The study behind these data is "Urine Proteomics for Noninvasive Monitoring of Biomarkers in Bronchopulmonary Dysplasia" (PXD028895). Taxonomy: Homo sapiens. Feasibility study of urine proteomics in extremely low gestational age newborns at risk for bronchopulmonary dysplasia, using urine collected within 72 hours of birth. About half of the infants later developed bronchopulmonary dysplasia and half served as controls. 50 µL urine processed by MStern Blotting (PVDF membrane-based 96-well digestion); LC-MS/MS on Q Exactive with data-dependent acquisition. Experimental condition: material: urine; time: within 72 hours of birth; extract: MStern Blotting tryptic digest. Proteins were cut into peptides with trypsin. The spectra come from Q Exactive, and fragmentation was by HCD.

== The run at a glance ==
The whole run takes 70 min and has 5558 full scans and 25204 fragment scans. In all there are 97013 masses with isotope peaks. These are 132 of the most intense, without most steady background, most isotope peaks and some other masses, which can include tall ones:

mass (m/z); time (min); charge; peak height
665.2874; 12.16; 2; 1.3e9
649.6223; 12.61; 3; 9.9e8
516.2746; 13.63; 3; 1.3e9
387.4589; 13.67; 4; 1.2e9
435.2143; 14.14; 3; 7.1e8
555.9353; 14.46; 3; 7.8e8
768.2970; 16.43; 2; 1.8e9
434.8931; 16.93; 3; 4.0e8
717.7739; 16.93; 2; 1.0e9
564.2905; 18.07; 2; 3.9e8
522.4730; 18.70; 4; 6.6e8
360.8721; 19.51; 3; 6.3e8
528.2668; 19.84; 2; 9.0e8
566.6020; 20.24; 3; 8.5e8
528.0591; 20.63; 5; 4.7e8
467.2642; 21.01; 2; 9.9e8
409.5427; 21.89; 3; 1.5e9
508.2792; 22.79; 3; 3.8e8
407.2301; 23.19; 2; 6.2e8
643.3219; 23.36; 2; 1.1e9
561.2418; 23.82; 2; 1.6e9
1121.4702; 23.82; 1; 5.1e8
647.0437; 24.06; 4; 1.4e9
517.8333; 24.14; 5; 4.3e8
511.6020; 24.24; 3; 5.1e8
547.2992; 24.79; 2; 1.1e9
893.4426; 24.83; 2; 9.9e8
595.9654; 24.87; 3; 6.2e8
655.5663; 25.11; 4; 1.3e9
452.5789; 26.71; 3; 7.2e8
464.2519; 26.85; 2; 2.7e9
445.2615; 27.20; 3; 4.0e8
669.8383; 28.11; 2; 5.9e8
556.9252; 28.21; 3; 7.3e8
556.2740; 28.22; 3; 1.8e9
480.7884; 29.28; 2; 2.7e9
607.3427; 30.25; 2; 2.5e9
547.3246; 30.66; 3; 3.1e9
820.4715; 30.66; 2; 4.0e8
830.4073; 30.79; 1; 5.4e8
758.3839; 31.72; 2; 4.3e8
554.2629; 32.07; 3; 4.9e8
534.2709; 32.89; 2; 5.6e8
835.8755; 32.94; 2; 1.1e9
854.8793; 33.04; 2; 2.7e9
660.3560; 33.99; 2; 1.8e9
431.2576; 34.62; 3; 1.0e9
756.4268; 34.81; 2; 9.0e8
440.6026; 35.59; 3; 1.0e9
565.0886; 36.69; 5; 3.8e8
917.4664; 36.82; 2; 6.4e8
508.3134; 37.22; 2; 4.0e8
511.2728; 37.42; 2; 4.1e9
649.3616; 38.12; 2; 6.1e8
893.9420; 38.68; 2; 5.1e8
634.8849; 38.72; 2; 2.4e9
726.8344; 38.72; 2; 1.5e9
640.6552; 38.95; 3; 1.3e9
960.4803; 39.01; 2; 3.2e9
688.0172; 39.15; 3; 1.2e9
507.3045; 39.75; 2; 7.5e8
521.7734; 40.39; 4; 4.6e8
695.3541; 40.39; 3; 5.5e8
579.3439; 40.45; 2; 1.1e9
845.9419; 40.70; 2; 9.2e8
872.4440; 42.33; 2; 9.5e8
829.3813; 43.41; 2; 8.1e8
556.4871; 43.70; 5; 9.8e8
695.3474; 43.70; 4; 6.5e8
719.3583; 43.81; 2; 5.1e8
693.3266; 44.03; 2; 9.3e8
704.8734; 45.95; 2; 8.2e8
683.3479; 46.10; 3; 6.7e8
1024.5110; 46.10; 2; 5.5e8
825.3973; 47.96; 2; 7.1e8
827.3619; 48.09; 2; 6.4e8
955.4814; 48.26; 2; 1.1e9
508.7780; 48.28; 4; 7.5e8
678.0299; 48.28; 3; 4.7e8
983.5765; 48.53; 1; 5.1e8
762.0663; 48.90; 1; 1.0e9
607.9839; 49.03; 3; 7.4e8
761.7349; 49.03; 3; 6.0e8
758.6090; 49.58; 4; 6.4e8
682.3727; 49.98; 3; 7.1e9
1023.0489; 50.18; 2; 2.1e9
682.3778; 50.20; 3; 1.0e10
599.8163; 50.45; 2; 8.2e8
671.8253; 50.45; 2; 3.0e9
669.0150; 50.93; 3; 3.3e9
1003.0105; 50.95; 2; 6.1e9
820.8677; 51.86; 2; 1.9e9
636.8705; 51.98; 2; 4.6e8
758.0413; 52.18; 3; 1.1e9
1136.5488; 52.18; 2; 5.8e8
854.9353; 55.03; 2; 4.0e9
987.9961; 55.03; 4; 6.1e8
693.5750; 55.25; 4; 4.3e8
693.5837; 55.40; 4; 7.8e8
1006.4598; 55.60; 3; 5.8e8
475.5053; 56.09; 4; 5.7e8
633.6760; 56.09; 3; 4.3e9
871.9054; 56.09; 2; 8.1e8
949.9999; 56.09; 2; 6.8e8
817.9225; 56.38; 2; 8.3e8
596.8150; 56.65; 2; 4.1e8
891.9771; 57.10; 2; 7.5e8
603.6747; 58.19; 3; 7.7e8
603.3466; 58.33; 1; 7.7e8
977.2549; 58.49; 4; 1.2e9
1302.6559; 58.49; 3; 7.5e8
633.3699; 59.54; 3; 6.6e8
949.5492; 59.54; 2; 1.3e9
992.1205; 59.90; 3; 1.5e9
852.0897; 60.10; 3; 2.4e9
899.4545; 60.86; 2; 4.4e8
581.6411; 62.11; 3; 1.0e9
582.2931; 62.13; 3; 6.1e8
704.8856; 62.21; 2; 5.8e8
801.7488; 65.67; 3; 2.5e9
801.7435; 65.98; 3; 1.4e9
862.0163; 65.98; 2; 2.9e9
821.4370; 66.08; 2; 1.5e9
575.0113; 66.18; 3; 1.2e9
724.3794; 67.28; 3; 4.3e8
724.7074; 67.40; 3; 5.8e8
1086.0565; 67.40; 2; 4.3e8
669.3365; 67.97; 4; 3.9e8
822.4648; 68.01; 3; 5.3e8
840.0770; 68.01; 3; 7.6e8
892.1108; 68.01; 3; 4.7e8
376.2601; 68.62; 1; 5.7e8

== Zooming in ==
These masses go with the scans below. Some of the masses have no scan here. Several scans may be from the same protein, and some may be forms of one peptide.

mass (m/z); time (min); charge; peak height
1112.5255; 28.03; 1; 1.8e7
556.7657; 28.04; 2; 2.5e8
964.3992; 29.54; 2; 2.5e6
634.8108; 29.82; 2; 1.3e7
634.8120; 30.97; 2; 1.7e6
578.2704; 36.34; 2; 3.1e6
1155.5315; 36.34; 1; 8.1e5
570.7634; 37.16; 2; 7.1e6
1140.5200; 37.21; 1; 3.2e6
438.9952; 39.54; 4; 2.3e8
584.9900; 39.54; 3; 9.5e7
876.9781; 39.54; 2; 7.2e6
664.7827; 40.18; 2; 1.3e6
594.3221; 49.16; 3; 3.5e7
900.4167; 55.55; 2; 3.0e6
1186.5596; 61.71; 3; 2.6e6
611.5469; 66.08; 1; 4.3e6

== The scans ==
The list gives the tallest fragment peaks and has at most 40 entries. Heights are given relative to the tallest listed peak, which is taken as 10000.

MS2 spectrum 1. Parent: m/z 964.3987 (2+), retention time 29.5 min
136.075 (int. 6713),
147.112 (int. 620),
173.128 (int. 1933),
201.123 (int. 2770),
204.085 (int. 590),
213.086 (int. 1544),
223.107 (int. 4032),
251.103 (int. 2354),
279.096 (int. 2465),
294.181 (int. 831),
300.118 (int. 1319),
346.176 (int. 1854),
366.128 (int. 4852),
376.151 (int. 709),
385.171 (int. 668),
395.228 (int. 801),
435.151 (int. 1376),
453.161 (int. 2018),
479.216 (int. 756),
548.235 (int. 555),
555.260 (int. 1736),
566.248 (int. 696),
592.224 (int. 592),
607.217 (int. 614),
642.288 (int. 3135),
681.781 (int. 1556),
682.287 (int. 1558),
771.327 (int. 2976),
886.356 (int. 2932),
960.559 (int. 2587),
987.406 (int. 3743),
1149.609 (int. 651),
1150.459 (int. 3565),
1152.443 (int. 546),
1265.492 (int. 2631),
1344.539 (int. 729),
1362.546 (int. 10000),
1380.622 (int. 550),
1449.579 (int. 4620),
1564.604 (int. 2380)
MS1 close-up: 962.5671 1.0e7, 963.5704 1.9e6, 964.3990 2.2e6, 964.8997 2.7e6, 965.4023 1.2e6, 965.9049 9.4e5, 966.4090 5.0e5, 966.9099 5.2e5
Best match: ISYDSPDYTDESC(cam)TFK [99%]
Fragment assignments:
- imm. Y, 136.075
- y(1), 147.112
- a(2), 173.128
- b(2), 201.123
- int. PD, 213.086
- int. SY-CO, 223.107
- int. SY, 251.103
- int. YD, 279.096
- y(2), 294.181
- int. DSP, 300.118
- b(3)-H2O, 346.176
- int. SYD, 366.128
- int. PDY, 376.151
- y(3), 395.228
- int. SYDS, 453.161
- b(4), 479.216
- b(5)-H2O, 548.235
- y(4), 555.260
- b(5), 566.248
- int. PDYTD, 592.224
- y(5), 642.288
- y(11)++, 681.781
- y(11)++ M+1, 682.287
- y(6), 771.327
- y(7), 886.356
- y(8), 987.406
- y(9), 1150.459
- y(10), 1265.492
- y(11)-H2O, 1344.539
- y(11), 1362.546
- y(12), 1449.579
- y(13), 1564.604

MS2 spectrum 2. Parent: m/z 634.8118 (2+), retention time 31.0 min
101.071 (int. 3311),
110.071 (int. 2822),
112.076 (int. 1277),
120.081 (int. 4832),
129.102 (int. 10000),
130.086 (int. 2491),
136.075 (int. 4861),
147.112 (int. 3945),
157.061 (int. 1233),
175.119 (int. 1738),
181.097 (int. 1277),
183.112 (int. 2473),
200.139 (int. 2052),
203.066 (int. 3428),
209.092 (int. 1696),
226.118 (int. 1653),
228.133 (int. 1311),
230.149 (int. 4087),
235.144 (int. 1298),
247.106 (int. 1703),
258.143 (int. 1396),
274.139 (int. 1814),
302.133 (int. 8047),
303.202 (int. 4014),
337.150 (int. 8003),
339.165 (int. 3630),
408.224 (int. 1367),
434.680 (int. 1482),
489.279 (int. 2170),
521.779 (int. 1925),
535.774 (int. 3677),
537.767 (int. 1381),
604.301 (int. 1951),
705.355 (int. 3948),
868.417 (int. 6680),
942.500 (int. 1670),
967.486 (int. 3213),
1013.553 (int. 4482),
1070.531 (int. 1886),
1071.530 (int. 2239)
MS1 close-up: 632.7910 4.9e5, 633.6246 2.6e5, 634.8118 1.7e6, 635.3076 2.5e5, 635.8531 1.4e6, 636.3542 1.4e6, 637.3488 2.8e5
Best match: SDVVYTDWK(fo)K [90%]
Fragment assignments:
- y(1)-H2O, 129.102
- y(1)-NH3, 130.086
- imm. Y, 136.075
- y(1), 147.112
- b(2), 203.066
- a(3), 274.139
- b(3), 302.133
- y(2), 303.202
- y(3), 489.279
- y(4), 604.301
- y(5), 705.355
- y(6), 868.417
- y(7), 967.486

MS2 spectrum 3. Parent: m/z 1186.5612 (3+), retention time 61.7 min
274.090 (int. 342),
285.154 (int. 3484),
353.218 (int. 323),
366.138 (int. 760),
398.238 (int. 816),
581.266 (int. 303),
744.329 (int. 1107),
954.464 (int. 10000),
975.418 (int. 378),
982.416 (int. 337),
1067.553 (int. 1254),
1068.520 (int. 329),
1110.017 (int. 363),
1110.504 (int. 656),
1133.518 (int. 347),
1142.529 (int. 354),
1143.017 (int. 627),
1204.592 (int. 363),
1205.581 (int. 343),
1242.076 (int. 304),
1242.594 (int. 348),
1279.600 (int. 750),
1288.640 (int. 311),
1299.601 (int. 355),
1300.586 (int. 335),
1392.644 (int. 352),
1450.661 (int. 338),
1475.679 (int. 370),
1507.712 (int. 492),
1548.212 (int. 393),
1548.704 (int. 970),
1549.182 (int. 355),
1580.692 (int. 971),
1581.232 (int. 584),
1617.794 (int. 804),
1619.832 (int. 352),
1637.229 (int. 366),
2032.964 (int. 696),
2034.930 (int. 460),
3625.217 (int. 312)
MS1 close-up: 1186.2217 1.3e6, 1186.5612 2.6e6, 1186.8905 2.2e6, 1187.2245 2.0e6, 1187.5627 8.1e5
Best match: GQVLFN(deam)NWDSIFSGHGGQFNM(ox)HIPIYSFDGR [40%] or GQVLFNN(deam)WDSIFSGHGGQFNM(ox)HIPIYSFDGR [35%] or GQVLFNNWDSIFSGHGGQFNM(ox)HIPIYSFDGR with an M+1 precursor [10%]
A deamidated peptide is hard to tell from a heavier isotope of the unmodified one.
Fragment assignments, assuming the first:
- b(3), 285.154
- b(4), 398.238
- y(5), 581.266
- y(6), 744.329
- y(8), 954.464
- y(9), 1067.553
- y(20)-NH3++, 1133.518
- y(10), 1204.592
- y(22)++, 1242.076
- y(23)++, 1299.601
- y(24)++, 1392.644
- b(14)-H2O, 1548.704
- y(27)++, 1580.692
- y(28)++, 1637.229

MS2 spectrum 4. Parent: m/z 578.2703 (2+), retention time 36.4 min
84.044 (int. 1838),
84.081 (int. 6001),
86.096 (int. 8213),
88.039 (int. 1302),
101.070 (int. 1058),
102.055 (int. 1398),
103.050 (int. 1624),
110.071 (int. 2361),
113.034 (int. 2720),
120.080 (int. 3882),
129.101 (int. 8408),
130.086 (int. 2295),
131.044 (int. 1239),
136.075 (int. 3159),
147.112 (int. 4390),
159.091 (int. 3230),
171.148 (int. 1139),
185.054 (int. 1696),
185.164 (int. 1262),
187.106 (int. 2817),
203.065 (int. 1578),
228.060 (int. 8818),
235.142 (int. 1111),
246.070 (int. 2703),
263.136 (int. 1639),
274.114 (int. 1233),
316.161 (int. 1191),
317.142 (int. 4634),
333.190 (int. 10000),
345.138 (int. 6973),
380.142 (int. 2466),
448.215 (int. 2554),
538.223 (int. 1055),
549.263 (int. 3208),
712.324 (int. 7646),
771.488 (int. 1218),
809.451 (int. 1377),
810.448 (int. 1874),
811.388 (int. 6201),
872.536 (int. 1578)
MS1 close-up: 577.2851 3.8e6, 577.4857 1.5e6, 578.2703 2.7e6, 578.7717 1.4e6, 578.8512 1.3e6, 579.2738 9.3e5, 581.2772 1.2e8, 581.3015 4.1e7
Best match: (carb)-SDVVYTDWK [90%]
Fragment assignments:
- imm. K-NH3, 84.081
- imm. D, 88.039
- a(1), 103.050
- y(1)-H2O, 129.101
- y(1)-NH3, 130.086
- b(1), 131.044
- imm. Y, 136.075
- y(1), 147.112
- imm. W, 159.091
- b(2)-H2O, 228.060
- int. VY-CO, 235.142
- b(2), 246.070
- int. VY, 263.136
- y(2)-NH3, 316.161
- a(3), 317.142
- y(2), 333.190
- b(3), 345.138
- int. YTD, 380.142
- y(3), 448.215
- y(4), 549.263
- y(5), 712.324
- y(6), 811.388

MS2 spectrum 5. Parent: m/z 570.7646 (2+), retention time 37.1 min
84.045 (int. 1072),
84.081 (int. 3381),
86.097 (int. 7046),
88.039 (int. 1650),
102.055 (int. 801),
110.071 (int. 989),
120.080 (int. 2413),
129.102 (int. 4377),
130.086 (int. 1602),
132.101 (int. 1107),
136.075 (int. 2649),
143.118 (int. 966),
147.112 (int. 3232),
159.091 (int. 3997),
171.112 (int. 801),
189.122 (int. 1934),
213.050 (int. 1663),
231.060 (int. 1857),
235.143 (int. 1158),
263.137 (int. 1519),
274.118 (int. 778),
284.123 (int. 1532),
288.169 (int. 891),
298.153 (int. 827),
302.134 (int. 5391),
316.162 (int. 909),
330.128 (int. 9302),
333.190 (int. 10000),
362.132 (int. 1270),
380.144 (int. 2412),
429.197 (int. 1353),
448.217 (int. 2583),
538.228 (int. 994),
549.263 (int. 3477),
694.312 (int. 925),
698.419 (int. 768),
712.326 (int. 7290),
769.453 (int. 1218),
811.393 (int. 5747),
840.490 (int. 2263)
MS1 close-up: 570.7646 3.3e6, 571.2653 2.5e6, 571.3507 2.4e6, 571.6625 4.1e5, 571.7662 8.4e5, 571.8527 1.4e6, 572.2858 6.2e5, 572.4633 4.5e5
Against scan 4, the neutral mass is about 15.01 Da lighter. Recurring here: scan 4's y(1), y(2), y(3), y(4), y(5) and y(6). Moved by the same mass: scan 4's b(2) to 231.060, b(3) to 330.128.
Best match: (fo)-SDVVYTDWK [85%] or something unlisted [15%]
Fragment assignments:
- imm. K-NH3, 84.081
- a(1), 88.039
- y(1)-H2O, 129.102
- y(1)-NH3, 130.086
- imm. Y, 136.075
- y(1), 147.112
- imm. W, 159.091
- b(2)-H2O, 213.050
- b(2), 231.060
- int. VY-CO, 235.143
- int. VY, 263.137
- a(3), 302.134
- y(2)-NH3, 316.162
- b(3), 330.128
- y(2), 333.190
- int. YTD-H2O, 362.132
- int. YTD, 380.144
- b(4), 429.197
- y(3), 448.217
- y(4), 549.263
- y(5)-H2O, 694.312
- y(5), 712.326
- y(6), 811.393

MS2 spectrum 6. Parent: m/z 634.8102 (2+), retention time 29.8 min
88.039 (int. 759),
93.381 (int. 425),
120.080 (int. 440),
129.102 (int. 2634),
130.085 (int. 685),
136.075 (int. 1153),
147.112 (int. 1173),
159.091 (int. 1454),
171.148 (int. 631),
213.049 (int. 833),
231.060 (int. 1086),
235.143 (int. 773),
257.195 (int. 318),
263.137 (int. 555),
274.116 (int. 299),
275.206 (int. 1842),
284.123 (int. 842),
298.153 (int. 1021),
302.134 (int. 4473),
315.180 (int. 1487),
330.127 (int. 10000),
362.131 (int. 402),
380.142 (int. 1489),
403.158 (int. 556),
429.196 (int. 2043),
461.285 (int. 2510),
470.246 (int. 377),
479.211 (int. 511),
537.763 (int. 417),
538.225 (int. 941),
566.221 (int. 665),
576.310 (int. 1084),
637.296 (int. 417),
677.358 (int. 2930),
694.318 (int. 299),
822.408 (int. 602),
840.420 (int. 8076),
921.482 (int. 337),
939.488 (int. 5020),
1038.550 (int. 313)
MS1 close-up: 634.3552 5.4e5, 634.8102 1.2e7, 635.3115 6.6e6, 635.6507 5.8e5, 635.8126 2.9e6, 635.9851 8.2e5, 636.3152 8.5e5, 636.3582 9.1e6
Against scan 5, the neutral mass is about 128.09 Da heavier. Shared peaks include that scan's b(2), b(3), b(4) and y(1). Shifted by that mass: scan 5's y(2) to 461.285 (y(3) here), y(3) to 576.310 (y(4) here), y(4) to 677.358 (y(5) here), y(5) to 840.420 (y(6) here), y(6) to 939.488 (y(7) here).
Best match: (fo)-SDVVYTDWKK [85%] or something unlisted [15%]
Fragment assignments:
- a(1), 88.039
- y(1)-H2O, 129.102
- y(1)-NH3, 130.085
- imm. Y, 136.075
- y(1), 147.112
- imm. W, 159.091
- b(2)-H2O, 213.049
- b(2), 231.060
- int. VY-CO, 235.143
- y(2)-H2O, 257.195
- int. VY, 263.137
- y(2), 275.206
- a(3), 302.134
- int. WK, 315.180
- b(3), 330.127
- int. YTD-H2O, 362.131
- int. YTD, 380.142
- int. TDW, 403.158
- b(4), 429.196
- y(3), 461.285
- y(7)++, 470.246
- int. VYTD, 479.211
- int. YTDW, 566.221
- y(4), 576.310
- y(5), 677.358
- y(6)-H2O, 822.408
- y(6), 840.420
- y(7)-H2O, 921.482
- y(7), 939.488
- y(8), 1038.550

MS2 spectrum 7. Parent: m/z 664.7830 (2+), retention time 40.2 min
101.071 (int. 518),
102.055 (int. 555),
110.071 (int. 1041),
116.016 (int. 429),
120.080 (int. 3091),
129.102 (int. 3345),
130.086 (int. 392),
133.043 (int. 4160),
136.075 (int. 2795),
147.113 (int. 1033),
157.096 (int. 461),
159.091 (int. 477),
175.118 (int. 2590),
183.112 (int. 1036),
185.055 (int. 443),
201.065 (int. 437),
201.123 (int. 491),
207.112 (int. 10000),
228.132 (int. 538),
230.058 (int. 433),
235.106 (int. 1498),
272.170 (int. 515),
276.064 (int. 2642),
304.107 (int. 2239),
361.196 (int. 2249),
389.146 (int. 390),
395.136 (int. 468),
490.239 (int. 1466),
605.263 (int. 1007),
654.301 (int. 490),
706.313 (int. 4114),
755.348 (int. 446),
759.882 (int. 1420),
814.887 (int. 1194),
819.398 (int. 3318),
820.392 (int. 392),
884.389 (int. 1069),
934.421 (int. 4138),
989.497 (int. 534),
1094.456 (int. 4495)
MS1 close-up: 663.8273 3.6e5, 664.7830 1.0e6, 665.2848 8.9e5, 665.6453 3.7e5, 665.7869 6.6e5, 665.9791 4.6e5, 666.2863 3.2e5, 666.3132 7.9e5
Best match: SFC(cam)DLTDEWR [99%]
Fragment assignments:
- imm. E, 102.055
- imm. F, 120.080
- imm. C(cam), 133.043
- imm. W, 159.091
- y(1), 175.118
- a(2), 207.112
- b(2), 235.106
- int. C(cam)D, 276.064
- y(2), 361.196
- int. C(cam)DL, 389.146
- b(3), 395.136
- y(3), 490.239
- y(4), 605.263
- y(5), 706.313
- y(6), 819.398
- y(7), 934.421
- y(8), 1094.456

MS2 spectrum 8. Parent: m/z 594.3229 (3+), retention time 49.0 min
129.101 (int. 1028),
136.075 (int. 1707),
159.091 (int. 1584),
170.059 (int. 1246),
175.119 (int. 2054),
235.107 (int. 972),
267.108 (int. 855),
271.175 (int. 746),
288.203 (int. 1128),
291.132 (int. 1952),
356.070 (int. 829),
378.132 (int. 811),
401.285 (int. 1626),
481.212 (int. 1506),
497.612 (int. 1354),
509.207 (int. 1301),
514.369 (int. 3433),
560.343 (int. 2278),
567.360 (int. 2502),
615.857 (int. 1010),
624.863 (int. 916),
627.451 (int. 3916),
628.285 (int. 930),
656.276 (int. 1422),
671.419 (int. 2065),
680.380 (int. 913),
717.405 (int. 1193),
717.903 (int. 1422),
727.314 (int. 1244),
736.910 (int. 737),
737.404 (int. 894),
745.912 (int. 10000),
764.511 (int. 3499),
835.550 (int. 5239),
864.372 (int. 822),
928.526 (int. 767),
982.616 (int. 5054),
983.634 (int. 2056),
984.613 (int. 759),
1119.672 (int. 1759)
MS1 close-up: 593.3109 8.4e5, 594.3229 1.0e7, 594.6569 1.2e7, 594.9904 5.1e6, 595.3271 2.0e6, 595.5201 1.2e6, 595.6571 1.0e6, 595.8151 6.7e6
Best match: (fo)-YVGGQEHFAHLLILR [85%] or something unlisted [15%]
Fragment assignments:
- imm. Y, 136.075
- y(1), 175.119
- int. EH, 267.108
- y(2)-NH3, 271.175
- y(2), 288.203
- b(2), 291.132
- y(3), 401.285
- y(13)+++, 497.612
- y(4), 514.369
- y(9)++, 560.343
- y(10)-H2O++, 615.857
- y(10)++, 624.863
- y(5), 627.451
- y(11)-NH3++, 680.380
- y(12)++, 717.405
- y(12)++ M+1, 717.903
- y(13)-H2O++, 736.910
- y(13)-NH3++, 737.404
- y(13)++, 745.912
- y(6), 764.511
- y(7), 835.550
- y(8), 982.616
- y(9), 1119.672

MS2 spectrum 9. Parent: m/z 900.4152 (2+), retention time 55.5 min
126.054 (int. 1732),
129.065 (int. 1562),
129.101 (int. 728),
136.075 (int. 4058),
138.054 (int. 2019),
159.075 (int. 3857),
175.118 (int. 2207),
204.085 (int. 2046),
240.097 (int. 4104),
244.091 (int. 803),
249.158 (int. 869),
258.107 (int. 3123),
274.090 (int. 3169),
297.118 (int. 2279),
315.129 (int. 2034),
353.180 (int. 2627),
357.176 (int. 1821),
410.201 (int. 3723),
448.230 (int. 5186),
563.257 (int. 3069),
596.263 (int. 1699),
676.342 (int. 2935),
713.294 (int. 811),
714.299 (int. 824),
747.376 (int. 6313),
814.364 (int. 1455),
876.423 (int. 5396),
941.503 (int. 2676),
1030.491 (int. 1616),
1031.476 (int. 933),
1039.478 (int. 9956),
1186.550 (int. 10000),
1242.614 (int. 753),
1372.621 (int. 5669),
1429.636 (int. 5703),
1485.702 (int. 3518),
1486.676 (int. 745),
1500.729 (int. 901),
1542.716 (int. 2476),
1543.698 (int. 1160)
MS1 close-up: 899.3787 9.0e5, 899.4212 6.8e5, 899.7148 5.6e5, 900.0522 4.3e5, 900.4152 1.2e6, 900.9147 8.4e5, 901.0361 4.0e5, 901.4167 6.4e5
Best match: EQLGE(cam)FYEALDC(cam)LR [75%] or something unlisted [25%]
Fragment assignments:
- imm. Y, 136.075
- y(1), 175.118
- b(2)-H2O, 240.097
- int. GE(cam), 244.091
- b(2), 258.107
- b(3)-H2O, 353.180
- int. LGE(cam), 357.176
- b(4)-H2O, 410.201
- y(3), 448.230
- y(4), 563.257
- b(5)-H2O, 596.263
- y(5), 676.342
- y(6), 747.376
- y(7), 876.423
- y(8), 1039.478
- y(9), 1186.550
- y(10), 1372.621
- y(11), 1429.636
- y(12), 1542.716

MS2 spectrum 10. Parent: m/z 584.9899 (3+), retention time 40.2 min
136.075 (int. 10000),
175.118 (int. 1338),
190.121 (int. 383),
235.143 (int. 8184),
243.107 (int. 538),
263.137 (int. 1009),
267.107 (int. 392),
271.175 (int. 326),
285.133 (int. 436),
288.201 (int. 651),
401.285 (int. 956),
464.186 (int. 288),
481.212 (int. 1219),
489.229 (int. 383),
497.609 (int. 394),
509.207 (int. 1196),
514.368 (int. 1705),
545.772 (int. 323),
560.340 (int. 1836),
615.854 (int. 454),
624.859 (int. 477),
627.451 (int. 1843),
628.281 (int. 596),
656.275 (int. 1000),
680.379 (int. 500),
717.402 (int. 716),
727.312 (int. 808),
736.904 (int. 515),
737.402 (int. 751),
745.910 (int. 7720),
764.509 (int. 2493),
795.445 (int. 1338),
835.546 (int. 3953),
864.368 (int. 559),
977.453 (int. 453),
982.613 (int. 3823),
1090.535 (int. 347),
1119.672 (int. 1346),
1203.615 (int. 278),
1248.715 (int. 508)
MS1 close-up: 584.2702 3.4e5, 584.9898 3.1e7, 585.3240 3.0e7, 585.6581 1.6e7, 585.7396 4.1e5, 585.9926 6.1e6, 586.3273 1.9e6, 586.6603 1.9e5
Relative to scan 8, this peptide measures about 28.00 Da lighter. Recurring here: scan 8's y(7), y(8), y(9), y(9)++, y(10)++, y(12)++, y(13)++ and y(13)+++. Moved by the same mass: that scan's b(2) to 263.137.
Best match: YVGGQEHFAHLLILR [99%]
Fragment assignments:
- imm. Y, 136.075
- y(1), 175.118
- a(2), 235.143
- int. GGQ, 243.107
- b(2), 263.137
- int. EH, 267.107
- y(2)-NH3, 271.175
- int. HF, 285.133
- y(2), 288.201
- y(3), 401.285
- y(13)+++, 497.609
- y(4), 514.368
- y(9)++, 560.340
- y(10)-H2O++, 615.854
- y(10)++, 624.859
- y(5), 627.451
- y(11)-NH3++, 680.379
- y(12)++, 717.402
- y(13)-H2O++, 736.904
- y(13)-NH3++, 737.402
- y(13)++, 745.910
- y(6), 764.509
- y(14)++, 795.445
- y(7), 835.546
- y(8), 982.613
- y(9), 1119.672
- y(10), 1248.715

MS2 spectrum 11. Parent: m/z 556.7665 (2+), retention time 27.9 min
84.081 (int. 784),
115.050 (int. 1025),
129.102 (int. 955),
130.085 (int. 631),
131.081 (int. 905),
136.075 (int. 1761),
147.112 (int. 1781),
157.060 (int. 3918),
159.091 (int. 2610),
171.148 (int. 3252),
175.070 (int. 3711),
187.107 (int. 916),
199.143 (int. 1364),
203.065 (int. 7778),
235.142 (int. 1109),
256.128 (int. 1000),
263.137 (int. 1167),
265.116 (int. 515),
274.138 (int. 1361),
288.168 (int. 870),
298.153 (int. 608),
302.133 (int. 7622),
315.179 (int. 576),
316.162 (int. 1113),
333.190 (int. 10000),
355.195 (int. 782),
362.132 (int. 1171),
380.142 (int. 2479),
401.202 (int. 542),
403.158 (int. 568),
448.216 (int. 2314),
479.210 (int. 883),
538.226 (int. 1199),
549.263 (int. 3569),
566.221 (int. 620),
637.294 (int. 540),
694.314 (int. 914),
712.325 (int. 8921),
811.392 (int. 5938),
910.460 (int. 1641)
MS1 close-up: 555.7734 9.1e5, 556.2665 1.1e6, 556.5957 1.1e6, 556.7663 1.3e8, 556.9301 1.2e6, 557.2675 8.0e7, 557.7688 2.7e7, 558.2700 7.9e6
Compared with scan 5, the neutral mass is about 28.00 Da lighter. Shared peaks include scan 5's y(1), y(2), y(3), y(4), y(5) and y(6). Shifted by that mass: scan 5's b(2) to 203.065, b(3) to 302.133, b(4) to 401.202.
Best match: SDVVYTDWK [99%]
Fragment assignments:
- imm. K-NH3, 84.081
- y(1)-H2O, 129.102
- y(1)-NH3, 130.085
- imm. Y, 136.075
- y(1), 147.112
- imm. W, 159.091
- int. VV-CO, 171.148
- a(2), 175.070
- int. VV, 199.143
- b(2), 203.065
- int. VY-CO, 235.142
- int. VY, 263.137
- int. YT, 265.116
- a(3), 274.138
- b(3), 302.133
- y(2)-H2O, 315.179
- y(2)-NH3, 316.162
- y(2), 333.190
- int. YTD-H2O, 362.132
- int. YTD, 380.142
- b(4), 401.202
- int. TDW, 403.158
- y(3), 448.216
- int. VYTD, 479.210
- y(4), 549.263
- int. YTDW, 566.221
- y(5)-H2O, 694.314
- y(5), 712.325
- y(6), 811.392
- y(7), 910.460

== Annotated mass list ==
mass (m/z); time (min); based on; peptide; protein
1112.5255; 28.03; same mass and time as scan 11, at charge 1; SDVVYTDWK; ORM1
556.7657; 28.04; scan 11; SDVVYTDWK; ORM1
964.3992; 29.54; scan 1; ISYDSPDYTDESC(cam)TFK; IFNAR2
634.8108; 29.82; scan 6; (fo)-SDVVYTDWKK; ORM1
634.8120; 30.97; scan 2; SDVVYTDWK(fo)K; ORM1
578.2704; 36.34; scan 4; (carb)-SDVVYTDWK; ORM1
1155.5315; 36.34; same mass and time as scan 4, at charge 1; (carb)-SDVVYTDWK; ORM1
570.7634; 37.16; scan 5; (fo)-SDVVYTDWK; ORM1
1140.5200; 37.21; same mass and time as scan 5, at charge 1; (fo)-SDVVYTDWK; ORM1
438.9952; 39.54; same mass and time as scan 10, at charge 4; YVGGQEHFAHLLILR; ORM1
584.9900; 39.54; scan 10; YVGGQEHFAHLLILR; ORM1
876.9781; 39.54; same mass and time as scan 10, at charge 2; YVGGQEHFAHLLILR; ORM1
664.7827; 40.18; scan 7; SFC(cam)DLTDEWR; IFNAR2
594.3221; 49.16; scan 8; (fo)-YVGGQEHFAHLLILR; ORM1
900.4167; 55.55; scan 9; EQLGE(cam)FYEALDC(cam)LR (uncertain); ORM1, if the peptide is right
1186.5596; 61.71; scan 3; GQVLFN(deam)NWDSIFSGHGGQFNM(ox)HIPIYSFDGR (uncertain); COL15A1
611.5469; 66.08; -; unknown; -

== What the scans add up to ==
- Scans 1 and 7: 2 peptides of Interferon alpha/beta receptor 2 (IFNAR2, P48551). These scans cover residues 27-42 and 91-100 of its 515 residues.
- Scans 2, 4, 5, 6, 8, 10 and 11: 3 peptides of Alpha-1-acid glycoprotein 1 (ORM1, P02763). These scans cover residues 109-123 and 171-180 of its 201 residues. Scan 9 may belong here too.